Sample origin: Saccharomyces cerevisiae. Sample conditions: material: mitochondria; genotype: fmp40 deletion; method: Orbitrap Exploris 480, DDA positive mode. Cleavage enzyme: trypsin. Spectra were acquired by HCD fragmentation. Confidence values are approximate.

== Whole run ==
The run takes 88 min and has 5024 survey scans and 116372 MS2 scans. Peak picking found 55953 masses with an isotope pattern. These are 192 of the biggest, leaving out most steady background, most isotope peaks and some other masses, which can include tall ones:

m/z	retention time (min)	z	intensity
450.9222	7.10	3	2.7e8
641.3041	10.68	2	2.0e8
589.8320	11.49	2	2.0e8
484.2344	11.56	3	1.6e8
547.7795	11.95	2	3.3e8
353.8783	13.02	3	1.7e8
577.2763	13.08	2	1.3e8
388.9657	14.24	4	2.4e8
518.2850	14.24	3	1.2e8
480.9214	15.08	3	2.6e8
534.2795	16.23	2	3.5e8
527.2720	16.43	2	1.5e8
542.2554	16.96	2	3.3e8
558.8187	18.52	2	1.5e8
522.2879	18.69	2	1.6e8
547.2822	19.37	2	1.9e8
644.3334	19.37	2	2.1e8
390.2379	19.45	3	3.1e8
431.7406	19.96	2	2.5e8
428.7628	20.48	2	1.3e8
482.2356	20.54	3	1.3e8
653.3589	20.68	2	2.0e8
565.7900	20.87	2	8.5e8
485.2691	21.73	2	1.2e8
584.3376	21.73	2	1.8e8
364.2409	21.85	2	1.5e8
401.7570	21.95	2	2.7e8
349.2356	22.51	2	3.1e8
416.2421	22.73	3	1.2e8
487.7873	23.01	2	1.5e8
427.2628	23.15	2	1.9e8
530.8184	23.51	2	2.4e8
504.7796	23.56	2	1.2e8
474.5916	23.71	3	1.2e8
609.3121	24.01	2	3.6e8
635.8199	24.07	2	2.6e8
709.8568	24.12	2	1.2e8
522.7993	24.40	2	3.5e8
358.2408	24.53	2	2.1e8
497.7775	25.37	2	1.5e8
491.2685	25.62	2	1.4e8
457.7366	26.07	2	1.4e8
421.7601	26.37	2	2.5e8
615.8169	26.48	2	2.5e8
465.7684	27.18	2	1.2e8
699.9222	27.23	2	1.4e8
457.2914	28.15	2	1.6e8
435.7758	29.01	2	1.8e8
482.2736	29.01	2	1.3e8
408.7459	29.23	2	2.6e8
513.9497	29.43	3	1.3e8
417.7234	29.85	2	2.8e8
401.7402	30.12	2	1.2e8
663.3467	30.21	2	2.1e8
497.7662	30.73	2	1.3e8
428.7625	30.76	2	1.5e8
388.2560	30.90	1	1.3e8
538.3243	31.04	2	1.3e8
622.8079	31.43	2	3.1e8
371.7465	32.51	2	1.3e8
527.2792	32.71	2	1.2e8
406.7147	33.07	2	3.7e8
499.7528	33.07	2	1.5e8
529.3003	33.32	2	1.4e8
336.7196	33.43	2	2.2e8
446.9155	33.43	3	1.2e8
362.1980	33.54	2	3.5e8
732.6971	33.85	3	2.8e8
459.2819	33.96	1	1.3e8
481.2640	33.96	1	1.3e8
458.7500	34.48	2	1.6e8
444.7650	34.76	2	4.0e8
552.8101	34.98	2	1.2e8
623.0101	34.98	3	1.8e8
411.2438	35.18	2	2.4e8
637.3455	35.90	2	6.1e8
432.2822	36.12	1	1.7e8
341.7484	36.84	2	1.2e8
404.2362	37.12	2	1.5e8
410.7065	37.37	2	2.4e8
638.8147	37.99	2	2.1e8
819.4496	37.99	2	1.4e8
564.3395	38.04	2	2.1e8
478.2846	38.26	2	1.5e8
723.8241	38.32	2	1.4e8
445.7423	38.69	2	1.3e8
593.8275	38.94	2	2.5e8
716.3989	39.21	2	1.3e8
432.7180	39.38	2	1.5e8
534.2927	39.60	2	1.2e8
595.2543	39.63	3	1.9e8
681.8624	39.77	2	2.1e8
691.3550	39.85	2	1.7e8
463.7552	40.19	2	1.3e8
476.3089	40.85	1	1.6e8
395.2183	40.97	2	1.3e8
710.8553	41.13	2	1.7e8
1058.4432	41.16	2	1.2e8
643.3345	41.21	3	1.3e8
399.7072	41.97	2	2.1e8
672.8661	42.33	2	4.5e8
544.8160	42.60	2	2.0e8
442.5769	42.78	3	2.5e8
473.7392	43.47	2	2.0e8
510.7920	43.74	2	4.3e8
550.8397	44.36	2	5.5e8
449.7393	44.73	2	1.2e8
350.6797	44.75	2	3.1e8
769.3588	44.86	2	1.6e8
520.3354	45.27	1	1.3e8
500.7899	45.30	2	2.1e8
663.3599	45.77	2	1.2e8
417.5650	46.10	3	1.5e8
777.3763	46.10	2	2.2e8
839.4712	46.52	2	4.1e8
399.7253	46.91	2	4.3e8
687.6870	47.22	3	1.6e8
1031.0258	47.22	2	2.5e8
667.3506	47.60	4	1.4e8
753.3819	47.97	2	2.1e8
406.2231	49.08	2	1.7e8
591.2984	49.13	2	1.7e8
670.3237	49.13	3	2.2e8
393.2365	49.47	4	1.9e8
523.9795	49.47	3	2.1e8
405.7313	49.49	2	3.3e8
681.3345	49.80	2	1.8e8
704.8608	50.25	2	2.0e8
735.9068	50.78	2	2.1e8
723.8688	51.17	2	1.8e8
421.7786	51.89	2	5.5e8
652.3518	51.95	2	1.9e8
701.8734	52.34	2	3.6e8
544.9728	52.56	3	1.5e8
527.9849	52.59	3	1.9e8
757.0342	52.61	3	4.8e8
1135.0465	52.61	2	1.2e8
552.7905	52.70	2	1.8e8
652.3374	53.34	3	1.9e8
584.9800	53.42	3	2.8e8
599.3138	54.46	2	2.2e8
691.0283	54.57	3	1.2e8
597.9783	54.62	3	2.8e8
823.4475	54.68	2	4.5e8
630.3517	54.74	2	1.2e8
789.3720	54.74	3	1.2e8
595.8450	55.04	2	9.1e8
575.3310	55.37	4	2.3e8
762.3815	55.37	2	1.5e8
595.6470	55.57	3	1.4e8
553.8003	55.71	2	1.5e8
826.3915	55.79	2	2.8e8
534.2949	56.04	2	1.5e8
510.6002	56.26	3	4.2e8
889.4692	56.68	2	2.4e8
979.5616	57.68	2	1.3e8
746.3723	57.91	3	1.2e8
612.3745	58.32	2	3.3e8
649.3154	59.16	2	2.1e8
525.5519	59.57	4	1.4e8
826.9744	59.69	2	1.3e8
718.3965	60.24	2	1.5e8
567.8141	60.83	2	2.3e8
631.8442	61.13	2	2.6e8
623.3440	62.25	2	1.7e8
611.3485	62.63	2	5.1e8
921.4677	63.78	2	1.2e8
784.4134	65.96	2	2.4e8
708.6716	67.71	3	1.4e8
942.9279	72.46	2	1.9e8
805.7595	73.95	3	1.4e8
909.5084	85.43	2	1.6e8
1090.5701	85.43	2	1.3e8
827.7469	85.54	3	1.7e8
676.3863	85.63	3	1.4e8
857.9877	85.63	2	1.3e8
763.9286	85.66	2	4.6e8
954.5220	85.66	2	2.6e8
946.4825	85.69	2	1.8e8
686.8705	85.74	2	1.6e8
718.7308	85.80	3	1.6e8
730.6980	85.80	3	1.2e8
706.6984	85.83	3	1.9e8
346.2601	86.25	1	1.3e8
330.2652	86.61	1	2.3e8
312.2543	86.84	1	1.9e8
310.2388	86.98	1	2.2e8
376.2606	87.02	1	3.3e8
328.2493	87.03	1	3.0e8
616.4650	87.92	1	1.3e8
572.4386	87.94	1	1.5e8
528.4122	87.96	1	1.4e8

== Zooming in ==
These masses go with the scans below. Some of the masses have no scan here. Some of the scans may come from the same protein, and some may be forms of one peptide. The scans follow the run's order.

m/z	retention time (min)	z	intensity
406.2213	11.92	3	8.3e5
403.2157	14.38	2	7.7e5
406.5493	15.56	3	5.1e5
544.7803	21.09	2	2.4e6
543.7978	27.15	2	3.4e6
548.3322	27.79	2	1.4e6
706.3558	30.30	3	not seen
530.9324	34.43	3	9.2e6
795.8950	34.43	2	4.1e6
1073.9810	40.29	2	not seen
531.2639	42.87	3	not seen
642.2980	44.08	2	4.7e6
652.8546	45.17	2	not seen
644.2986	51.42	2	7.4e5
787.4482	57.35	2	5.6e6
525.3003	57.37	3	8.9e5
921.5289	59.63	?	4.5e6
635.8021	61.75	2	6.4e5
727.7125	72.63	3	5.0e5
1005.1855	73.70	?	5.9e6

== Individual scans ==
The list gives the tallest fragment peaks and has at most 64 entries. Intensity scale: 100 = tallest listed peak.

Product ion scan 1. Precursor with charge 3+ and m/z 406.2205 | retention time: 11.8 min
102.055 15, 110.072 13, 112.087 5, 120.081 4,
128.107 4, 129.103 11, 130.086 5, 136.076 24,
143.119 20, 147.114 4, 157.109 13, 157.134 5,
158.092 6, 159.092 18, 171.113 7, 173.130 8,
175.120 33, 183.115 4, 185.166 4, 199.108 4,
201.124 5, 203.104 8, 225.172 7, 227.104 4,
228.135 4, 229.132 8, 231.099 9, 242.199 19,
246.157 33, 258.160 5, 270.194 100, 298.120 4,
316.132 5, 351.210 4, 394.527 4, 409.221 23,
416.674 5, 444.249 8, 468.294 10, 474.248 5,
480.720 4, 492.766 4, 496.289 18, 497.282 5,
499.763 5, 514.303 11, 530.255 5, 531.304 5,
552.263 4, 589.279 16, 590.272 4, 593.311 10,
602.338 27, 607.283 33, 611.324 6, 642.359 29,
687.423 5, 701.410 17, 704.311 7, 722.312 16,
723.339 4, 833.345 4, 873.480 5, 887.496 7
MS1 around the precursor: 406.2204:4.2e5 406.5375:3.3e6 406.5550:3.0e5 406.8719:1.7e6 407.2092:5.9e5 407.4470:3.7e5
Sequences that fit:
* VTEWVANNRK	0.99
Source protein: Mitochondrial intermembrane space cysteine motif-containing protein MIX23 (MIX23, P38162)
Ions assigned:
102.055 imm E
112.087 imm R-NH3
129.103 y1-H2O
130.086 y1-NH3
147.114 y1
159.092 imm W
173.130 a2
183.115 b2-H2O
201.124 b2
351.210 y6(2+)
444.249 y7(2+)
499.763 y8-H2O(2+)
531.304 y4
602.338 y5
701.410 y6
887.496 y7

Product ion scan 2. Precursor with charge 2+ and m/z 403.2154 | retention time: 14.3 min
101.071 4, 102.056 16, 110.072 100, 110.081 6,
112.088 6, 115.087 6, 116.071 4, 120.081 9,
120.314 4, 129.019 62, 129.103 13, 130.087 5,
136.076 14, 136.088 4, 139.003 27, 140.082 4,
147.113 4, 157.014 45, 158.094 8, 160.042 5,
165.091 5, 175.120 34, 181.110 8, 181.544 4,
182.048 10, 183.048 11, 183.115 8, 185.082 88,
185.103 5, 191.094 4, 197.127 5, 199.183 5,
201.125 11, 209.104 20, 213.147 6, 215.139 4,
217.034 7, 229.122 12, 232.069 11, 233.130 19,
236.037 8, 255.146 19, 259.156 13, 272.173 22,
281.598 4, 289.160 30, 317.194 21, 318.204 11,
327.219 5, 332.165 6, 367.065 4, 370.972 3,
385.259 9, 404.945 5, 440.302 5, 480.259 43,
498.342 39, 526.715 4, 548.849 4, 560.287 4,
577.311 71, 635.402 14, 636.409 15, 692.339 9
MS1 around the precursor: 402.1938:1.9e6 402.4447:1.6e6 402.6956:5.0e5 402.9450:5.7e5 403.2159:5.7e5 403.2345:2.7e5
Sequences that fit:
* IDPYAAR	0.98
Source protein: Mitochondrial intermembrane space cysteine motif-containing protein MIX23 (MIX23, P38162)
Ions assigned:
112.088 imm R-NH3
136.076 imm Y
158.094 y1-NH3
175.120 y1
201.125 a2
229.122 b2
289.160 y5(2+)
317.194 y3
332.165 int(PYA)
480.259 y4
560.287 y5-NH3
577.311 y5
692.339 y6

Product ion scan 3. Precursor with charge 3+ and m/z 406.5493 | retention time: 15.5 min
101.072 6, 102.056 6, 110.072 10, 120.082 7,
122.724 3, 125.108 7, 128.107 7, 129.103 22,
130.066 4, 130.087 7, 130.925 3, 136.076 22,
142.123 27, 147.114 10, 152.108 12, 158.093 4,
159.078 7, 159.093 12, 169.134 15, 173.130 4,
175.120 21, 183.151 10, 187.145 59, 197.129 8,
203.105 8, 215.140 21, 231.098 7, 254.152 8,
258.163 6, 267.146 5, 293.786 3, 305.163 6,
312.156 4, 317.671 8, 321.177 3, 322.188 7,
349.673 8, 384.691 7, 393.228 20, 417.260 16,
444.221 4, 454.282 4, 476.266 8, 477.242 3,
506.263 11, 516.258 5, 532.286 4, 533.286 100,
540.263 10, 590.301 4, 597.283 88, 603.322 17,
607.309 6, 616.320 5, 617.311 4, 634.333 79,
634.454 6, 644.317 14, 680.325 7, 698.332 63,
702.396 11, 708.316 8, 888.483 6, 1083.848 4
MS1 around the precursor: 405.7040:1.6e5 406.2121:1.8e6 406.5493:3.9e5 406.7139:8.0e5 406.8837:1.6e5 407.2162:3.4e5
Against scan 1, the neutral mass is about 0.99 Da heavier. Shared peaks include scan 1's y1. Shifted by that mass: scan 1's y4 to 532.286, y5 to 603.322, y6 to 702.396, y7 to 888.483.
Sequences that fit:
* VTEWVAN[+0.9840]NRK	0.90
Source protein: Mitochondrial intermembrane space cysteine motif-containing protein MIX23 (MIX23, P38162)
Ions assigned:
102.056 imm E
129.103 y1-H2O
130.087 y1-NH3
147.114 y1
152.108 y2(2+)
159.093 imm W
173.130 a2
312.156 b3-H2O
417.260 y3
532.286 y4
603.322 y5
702.396 y6
888.483 y7

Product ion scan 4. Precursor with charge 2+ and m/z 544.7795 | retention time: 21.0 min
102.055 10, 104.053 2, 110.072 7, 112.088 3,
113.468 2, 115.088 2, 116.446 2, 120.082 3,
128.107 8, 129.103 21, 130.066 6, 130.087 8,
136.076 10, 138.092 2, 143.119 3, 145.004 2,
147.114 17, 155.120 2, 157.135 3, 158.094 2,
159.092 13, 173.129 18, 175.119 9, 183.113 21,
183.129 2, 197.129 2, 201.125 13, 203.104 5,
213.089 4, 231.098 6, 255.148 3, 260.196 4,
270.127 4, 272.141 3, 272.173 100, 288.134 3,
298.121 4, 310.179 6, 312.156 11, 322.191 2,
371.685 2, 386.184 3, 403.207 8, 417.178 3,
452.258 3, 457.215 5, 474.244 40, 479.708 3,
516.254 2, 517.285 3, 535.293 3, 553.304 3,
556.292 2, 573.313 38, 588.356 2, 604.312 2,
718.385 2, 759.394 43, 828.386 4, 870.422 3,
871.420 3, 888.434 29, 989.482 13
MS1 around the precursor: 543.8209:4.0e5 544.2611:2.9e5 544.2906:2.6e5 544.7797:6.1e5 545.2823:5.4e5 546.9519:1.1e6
Against scan 1, the neutral mass is about 128.10 Da lighter. Recurring here: scan 1's b2. Shifted by that mass: that scan's y4 to 403.207 (y3 here), y5 to 474.244 (y4 here), y6 to 573.313 (y5 here), y7 to 759.394 (y6 here).
Sequences that fit:
* VTEWVANNR	0.99
Source protein: Mitochondrial intermembrane space cysteine motif-containing protein MIX23 (MIX23, P38162)
Ions assigned:
102.055 imm E
112.088 imm R-NH3
158.094 y1-NH3
159.092 imm W
173.129 a2
175.119 y1
183.113 b2-H2O
201.125 b2
203.104 int(TE-CO)
213.089 int(TE-H2O)
231.098 int(TE)
312.156 b3-H2O
371.685 y6-NH3(2+)
386.184 y3-NH3
403.207 y3
417.178 int(TEW)
457.215 y4-NH3
474.244 y4
556.292 y5-NH3
573.313 y5
759.394 y6
870.422 y7-H2O
888.434 y7
989.482 y8

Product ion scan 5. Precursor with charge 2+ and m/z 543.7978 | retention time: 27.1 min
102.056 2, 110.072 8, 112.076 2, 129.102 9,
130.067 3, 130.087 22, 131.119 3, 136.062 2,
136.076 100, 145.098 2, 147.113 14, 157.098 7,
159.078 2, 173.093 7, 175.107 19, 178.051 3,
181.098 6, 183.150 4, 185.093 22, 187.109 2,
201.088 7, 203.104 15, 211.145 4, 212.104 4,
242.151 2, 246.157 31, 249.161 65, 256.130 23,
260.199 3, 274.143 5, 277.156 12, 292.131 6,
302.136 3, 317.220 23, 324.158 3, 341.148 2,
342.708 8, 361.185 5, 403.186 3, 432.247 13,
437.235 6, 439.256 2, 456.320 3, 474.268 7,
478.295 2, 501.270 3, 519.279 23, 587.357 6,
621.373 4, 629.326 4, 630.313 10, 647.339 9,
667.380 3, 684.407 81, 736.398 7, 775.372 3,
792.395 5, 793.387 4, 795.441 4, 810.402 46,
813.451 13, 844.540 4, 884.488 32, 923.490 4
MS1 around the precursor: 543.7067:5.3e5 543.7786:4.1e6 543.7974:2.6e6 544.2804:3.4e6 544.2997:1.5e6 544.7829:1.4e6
Sequences that fit:
* TTAEPLIDAR	0.99
Source protein: Mitochondrial intermembrane space cysteine motif-containing protein MIX23 (MIX23, P38162)
Ions assigned:
102.056 imm E
175.107 a2
185.093 b2-H2O
203.104 b2
246.157 y2
256.130 b3-H2O
274.143 b3
302.136 int(TAE)
342.708 y6(2+)
361.185 y3
403.186 b4
439.256 int(PLID)
474.268 y4
587.357 y5
667.380 y6-NH3
684.407 y6
795.441 y7-H2O
813.451 y7
884.488 y8

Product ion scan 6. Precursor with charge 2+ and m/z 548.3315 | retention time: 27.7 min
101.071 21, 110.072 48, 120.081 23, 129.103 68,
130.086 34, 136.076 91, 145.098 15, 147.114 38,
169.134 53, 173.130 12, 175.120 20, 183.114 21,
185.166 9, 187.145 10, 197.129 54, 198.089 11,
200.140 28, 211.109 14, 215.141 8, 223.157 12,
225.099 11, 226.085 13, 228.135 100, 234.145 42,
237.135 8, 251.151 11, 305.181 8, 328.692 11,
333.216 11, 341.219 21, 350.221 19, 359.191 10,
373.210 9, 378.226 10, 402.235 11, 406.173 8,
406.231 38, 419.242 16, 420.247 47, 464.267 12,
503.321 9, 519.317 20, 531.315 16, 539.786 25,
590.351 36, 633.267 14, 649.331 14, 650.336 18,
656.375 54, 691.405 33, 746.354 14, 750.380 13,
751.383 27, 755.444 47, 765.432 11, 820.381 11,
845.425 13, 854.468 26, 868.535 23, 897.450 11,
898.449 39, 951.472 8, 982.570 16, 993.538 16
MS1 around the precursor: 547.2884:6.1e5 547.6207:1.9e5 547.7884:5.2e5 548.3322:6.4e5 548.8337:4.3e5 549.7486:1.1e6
Sequences that fit:
* LNIVHITGTK	0.99
Source protein: Folylpolyglutamate synthase (MET7, Q08645)
Ions assigned:
110.072 imm H
129.103 y1-H2O
130.086 y1-NH3
147.114 y1
200.140 a2
211.109 b2-NH3
228.135 b2
305.181 y3
328.692 y6(2+)
341.219 b3
350.221 int(IVH)
373.210 int(ITGT)
378.226 y7(2+)
406.231 y4
464.267 int(NIVH)
519.317 y5
656.375 y6
755.444 y7
868.535 y8
982.570 y9

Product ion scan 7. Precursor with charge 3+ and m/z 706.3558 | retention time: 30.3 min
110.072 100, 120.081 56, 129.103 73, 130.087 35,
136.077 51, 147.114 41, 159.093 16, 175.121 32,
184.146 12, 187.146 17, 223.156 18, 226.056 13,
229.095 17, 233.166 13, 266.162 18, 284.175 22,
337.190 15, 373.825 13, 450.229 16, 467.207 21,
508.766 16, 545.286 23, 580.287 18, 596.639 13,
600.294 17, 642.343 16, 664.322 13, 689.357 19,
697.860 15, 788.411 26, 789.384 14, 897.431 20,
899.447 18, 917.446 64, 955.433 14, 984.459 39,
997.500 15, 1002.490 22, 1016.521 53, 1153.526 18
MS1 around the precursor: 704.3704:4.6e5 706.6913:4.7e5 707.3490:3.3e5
Sequences that fit:
* NNTHLTFSSVVEDKNFHK	0.99
Source protein: Small ribosomal subunit protein uS11m (MRPS18, P42847)
Ions assigned:
110.072 imm H
120.081 imm F
129.103 y1-H2O
130.087 y1-NH3
147.114 y1
229.095 b2
266.162 y2-H2O
284.175 y2
337.190 y5(2+)
450.229 y7-H2O(2+)
467.207 b4
508.766 y8(2+)
545.286 y4
580.287 b5
788.411 y6
897.431 b8-H2O
899.447 y7-H2O
917.446 y7
984.459 b9-H2O
1016.521 y8

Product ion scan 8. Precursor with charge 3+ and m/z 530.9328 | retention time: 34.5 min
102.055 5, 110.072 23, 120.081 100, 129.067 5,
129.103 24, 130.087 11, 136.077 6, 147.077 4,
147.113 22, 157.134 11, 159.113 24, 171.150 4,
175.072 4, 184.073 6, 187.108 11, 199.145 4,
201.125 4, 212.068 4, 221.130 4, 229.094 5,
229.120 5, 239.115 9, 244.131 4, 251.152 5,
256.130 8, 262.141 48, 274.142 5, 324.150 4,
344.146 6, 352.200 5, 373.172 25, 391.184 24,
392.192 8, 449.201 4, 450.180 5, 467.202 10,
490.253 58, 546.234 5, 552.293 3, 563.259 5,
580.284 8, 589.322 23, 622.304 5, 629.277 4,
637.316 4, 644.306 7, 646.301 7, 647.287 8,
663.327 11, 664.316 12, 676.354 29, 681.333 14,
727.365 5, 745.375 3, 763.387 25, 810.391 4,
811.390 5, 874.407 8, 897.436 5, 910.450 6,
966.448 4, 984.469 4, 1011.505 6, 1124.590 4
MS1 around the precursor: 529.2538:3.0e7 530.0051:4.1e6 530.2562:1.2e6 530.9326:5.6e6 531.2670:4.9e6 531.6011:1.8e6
Relative to scan 7, this peptide measures about 526.27 Da lighter. The peaks in common include that scan's b2, b4, b5 and y1. Shifted by that mass: that scan's y6 to 262.141 (y2 here), y7 to 391.184 (y3 here), y8 to 490.253 (y4 here).
Sequences that fit:
* NNTHLTFSSVVEDK	0.99
Source protein: Small ribosomal subunit protein uS11m (MRPS18, P42847)
Ions assigned:
102.055 imm E
110.072 imm H
120.081 imm F
129.103 y1-H2O
130.087 y1-NH3
147.077 int(SS-CO)
147.113 y1
159.113 int(SV-CO)
171.150 int(VV-CO)
175.072 int(SS)
187.108 int(SV)
199.145 int(VV)
201.125 int(VE-CO)
212.068 b2-NH3
229.094 b2
229.120 int(VE)
239.115 int(TH)
244.131 y2-H2O
251.152 int(HL)
256.130 int(SSV-H2O)
262.141 y2
274.142 int(SSV)
344.146 int(VED)
352.200 int(THL)
373.172 y3-H2O
391.184 y3
450.180 b4-NH3
467.202 b4
490.253 y4
552.293 a5
563.259 b5-NH3
580.284 b5
589.322 y5
663.327 b6-H2O
676.354 y6
681.333 b6
745.375 y7-H2O
763.387 y7
810.391 b7-H2O
910.450 y8
1011.505 y9
1124.590 y10

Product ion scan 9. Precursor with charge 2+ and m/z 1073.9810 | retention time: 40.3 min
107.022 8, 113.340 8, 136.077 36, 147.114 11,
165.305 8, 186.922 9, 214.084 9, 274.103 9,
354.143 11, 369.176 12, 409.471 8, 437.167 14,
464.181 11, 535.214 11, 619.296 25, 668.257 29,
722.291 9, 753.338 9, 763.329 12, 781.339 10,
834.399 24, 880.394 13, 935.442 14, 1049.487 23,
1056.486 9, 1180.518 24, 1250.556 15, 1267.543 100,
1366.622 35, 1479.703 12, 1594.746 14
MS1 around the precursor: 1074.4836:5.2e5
Sequences that fit:
* SGSYSADLVSMNTSQEDVEK	0.99
Source protein: Folylpolyglutamate synthase (MET7, Q08645)
Ions assigned:
136.077 imm Y
147.114 y1
214.084 b3-H2O
274.103 int(SAD)
437.167 int(YSAD)
464.181 b5-H2O
535.214 b6-H2O
619.296 y5
668.257 b7
763.329 b8-H2O
781.339 b8
834.399 y7
880.394 b9
935.442 y8
1049.487 y9
1180.518 y10
1267.543 y11
1366.622 y12
1479.703 y13
1594.746 y14

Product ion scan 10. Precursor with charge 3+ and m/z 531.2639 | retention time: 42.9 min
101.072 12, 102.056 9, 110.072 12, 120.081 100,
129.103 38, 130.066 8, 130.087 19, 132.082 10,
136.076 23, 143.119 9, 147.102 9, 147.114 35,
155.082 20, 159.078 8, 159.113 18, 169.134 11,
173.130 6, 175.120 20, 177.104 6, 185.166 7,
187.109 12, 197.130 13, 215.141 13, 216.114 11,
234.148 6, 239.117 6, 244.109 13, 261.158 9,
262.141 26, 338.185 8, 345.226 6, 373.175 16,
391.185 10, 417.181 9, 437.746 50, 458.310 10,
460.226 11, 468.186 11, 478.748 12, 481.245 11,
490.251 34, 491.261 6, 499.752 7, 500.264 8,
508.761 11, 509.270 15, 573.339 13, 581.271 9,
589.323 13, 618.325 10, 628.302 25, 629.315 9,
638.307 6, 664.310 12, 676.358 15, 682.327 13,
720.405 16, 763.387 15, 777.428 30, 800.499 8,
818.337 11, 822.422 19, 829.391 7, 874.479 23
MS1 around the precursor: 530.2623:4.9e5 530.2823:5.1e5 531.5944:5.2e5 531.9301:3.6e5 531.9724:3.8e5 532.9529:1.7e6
Relative to scan 8, this peptide measures about 0.99 Da heavier. Recurring here: that scan's y1, y2, y3, y4, y5, y6 and y7. Shifted by that mass: that scan's b4 to 468.186, b5 to 581.271, b6 to 682.327.
Sequences that fit:
* N[+0.9840]NTHLTFSSVVEDK	0.60
* NN[+0.9840]THLTFSSVVEDK	0.35
The fragments leave the site open.
Source protein: Small ribosomal subunit protein uS11m (MRPS18, P42847)
Ions assigned for the leading candidate:
102.056 imm E
110.072 imm H
120.081 imm F
129.103 y1-H2O
130.087 y1-NH3
147.114 y1
262.141 y2
373.175 y3-H2O
391.185 y3
468.186 b4
490.251 y4
581.271 b5
589.323 y5
664.310 b6-H2O
676.358 y6
682.327 b6
763.387 y7
829.391 b7

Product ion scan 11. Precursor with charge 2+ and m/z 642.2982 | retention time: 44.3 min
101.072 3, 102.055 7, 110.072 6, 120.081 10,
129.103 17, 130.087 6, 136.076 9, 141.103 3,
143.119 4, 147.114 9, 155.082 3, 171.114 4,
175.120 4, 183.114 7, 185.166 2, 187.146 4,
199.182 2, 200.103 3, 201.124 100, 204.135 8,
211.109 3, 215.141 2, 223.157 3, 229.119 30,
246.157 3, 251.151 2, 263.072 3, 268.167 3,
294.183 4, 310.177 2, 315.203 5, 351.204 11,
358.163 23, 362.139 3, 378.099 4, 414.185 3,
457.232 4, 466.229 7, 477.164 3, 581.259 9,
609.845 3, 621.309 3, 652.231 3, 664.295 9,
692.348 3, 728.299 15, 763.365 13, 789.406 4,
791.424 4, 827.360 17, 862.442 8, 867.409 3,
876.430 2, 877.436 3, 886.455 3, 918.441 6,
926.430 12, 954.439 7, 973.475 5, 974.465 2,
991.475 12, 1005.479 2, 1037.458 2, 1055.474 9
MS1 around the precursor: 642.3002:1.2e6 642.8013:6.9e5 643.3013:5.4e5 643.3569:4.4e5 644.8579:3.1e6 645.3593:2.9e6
Sequences that fit:
* DIEVVM[+15.9949]DDFGK	0.99
Source protein: Small ribosomal subunit protein uS11m (MRPS18, P42847)
Ions assigned:
102.055 imm E
120.081 imm F
129.103 y1-H2O
130.087 y1-NH3
147.114 y1
201.124 a2
204.135 y2
211.109 b2-H2O
229.119 b2
263.072 int(M[+15.9949]D)
351.204 y3
358.163 b3
362.139 int(VM[+15.9949]D)
378.099 int(M[+15.9949]DD)
414.185 y7(2+)
457.232 b4
466.229 y4
477.164 int(VM[+15.9949]DD)
581.259 y5
664.295 y6-CH4SO
728.299 y6
763.365 y7-CH4SO
827.360 y7
926.430 y8
991.475 y9-CH4SO
1037.458 y9-H2O
1055.474 y9

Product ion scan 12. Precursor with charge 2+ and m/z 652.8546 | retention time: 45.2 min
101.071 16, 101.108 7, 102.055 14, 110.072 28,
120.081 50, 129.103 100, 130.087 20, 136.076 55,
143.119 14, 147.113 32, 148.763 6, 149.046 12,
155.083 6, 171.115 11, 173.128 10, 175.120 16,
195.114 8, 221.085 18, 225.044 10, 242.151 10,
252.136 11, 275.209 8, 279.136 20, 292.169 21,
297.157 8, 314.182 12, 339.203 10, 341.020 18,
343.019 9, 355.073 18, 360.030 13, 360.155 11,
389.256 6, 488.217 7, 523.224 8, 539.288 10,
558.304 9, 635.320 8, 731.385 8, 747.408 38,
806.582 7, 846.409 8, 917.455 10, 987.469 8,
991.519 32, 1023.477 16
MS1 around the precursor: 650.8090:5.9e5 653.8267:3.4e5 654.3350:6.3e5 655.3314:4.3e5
Sequences that fit:
* KGQPFPFDQLK	0.90
Source protein: Glutathione peroxidase-like peroxiredoxin HYR1 (HYR1, P40581)
Ions assigned:
101.071 imm Q
101.108 a1
120.081 imm F
129.103 y1-H2O
130.087 y1-NH3
147.113 y1
297.157 b3-NH3
314.182 b3
360.155 int(PFD)
488.217 int(PFDQ)
558.304 b5
747.408 y6
917.455 b8
991.519 y8

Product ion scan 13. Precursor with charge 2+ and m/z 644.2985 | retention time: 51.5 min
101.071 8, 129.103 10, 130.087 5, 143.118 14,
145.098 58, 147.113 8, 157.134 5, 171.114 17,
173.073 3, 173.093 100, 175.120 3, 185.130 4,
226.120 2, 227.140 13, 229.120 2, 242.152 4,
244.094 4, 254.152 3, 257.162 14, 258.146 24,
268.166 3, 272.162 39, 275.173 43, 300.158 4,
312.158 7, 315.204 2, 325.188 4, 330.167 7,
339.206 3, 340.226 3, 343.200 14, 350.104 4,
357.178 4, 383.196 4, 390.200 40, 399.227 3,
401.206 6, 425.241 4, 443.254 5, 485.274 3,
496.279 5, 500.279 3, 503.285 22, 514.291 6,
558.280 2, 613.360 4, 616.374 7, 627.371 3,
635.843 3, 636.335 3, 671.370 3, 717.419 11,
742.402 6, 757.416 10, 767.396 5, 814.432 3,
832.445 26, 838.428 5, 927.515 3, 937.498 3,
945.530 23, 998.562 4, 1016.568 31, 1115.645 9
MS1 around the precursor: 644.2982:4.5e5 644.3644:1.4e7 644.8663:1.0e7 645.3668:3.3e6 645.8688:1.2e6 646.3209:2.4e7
Sequences that fit: no reliable match

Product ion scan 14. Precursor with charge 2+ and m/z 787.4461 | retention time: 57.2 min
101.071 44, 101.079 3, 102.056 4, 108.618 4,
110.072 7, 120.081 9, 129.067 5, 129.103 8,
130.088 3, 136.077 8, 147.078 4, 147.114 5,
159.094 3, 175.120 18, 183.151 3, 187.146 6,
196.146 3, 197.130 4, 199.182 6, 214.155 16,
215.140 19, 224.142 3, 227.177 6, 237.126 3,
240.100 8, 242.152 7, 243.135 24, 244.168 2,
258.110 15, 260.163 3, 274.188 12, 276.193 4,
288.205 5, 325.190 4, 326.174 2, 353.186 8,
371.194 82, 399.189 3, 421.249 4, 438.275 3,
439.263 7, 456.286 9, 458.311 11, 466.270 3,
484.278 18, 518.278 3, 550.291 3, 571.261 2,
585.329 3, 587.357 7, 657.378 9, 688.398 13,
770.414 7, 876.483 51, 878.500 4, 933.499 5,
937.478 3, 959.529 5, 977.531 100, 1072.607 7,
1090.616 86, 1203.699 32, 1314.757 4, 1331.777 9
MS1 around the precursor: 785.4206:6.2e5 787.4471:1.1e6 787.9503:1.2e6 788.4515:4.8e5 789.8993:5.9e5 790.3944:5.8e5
Sequences that fit:
* IEQILTSTTEGILR	0.99
Source protein: Mitochondrial intermembrane space cysteine motif-containing protein MIX23 (MIX23, P38162)
Ions assigned:
101.071 imm Q
102.056 imm E
175.120 y1
199.182 int(IL-CO)
214.155 int(QI-CO)
215.140 a2
227.177 int(IL)
240.100 int(EQ-H2O)
242.152 int(QI)
243.135 b2
258.110 int(EQ)
288.205 y2
353.186 b3-H2O
371.194 b3
456.286 a4
458.311 y4
466.270 b4-H2O
484.278 b4
587.357 y5
657.378 y12-H2O(2+)
688.398 y6
876.483 y8
959.529 y9-H2O
977.531 y9
1072.607 y10-H2O
1090.616 y10
1203.699 y11

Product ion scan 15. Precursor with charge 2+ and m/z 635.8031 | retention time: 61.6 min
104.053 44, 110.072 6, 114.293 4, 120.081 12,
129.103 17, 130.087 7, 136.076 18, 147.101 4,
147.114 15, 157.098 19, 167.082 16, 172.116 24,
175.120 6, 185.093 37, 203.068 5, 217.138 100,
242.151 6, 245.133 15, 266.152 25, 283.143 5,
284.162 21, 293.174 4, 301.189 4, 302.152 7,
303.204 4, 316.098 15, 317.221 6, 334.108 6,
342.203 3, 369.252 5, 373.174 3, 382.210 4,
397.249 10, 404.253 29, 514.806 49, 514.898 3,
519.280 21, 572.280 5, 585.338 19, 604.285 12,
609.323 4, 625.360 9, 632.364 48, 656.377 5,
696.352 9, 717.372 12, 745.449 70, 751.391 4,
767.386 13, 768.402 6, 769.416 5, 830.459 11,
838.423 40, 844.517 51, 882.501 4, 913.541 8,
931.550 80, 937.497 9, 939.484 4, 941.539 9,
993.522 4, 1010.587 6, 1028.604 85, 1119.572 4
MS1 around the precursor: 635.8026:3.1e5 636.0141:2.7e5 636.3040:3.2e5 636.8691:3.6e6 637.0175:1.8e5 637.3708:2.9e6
Sequences that fit:
* DSMVAASTWFR	0.90
Source protein: Folylpolyglutamate synthase (MET7, Q08645)
Ions assigned:
104.053 imm M
120.081 imm F
175.120 y1
203.068 b2
316.098 b3-H2O
334.108 b3
609.323 y4
696.352 y5
767.386 y6
838.423 y7
937.497 y8

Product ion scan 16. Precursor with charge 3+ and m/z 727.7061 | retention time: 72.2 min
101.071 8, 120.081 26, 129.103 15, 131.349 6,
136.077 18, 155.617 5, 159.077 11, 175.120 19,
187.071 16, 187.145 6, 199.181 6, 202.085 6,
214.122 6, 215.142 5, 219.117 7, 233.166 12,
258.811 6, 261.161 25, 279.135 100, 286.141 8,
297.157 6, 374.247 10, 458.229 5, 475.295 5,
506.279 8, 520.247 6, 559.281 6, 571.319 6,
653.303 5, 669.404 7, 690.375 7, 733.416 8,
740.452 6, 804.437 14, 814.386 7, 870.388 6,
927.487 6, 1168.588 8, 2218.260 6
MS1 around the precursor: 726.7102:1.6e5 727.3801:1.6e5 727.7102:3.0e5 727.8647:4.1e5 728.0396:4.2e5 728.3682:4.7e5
Sequences that fit:
* DAVTALNSLQSNYANIM[+15.9949]AIR	0.90
Source protein: Folylpolyglutamate synthase (MET7, Q08645)
Ions assigned:
101.071 imm Q
136.077 imm Y
159.077 a2
175.120 y1
187.071 b2
286.141 b3
458.229 b5
506.279 y4
571.319 b6
669.404 y6-CH4SO
733.416 y6
804.437 y7
1168.588 y10

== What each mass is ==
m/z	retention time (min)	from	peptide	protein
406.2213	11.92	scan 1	VTEWVANNRK	MIX23
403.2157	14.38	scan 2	IDPYAAR	MIX23
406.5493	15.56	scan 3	VTEWVAN[+0.9840]NRK	MIX23
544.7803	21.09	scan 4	VTEWVANNR	MIX23
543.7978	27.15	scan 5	TTAEPLIDAR	MIX23
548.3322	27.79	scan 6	LNIVHITGTK	MET7
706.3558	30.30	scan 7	NNTHLTFSSVVEDKNFHK	MRPS18
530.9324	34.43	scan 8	NNTHLTFSSVVEDK	MRPS18
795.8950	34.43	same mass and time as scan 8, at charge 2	NNTHLTFSSVVEDK	MRPS18
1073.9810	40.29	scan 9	SGSYSADLVSMNTSQEDVEK	MET7
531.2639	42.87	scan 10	N[+0.9840]NTHLTFSSVVEDK (site uncertain)	MRPS18
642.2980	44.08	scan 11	DIEVVM[+15.9949]DDFGK	MRPS18
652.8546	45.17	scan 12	KGQPFPFDQLK	HYR1
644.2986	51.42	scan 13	unlabelled	-
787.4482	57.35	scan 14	IEQILTSTTEGILR	MIX23
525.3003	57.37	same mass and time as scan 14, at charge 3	IEQILTSTTEGILR	MIX23
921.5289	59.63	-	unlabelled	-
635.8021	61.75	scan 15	DSMVAASTWFR	MET7
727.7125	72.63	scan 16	DAVTALNSLQSNYANIM[+15.9949]AIR	MET7
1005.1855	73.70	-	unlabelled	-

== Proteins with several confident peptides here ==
- Scans 1, 2, 3, 4, 5 and 14: 5 peptides of Mitochondrial intermembrane space cysteine motif-containing protein MIX23 (MIX23, P38162). These scans cover residues 120-136 and 152-175 of its 196 residues.
- Scans 6, 9, 15 and 16: 4 peptides of Folylpolyglutamate synthase (MET7, Q08645). These scans cover residues 70-89, 120-129, 402-412 and 463-482 of its 548 residues.
- Scans 7, 8, 10 and 11: 3 peptides of Small ribosomal subunit protein uS11m (MRPS18, P42847). These scans cover residues 85-102 and 164-174 of its 217 residues.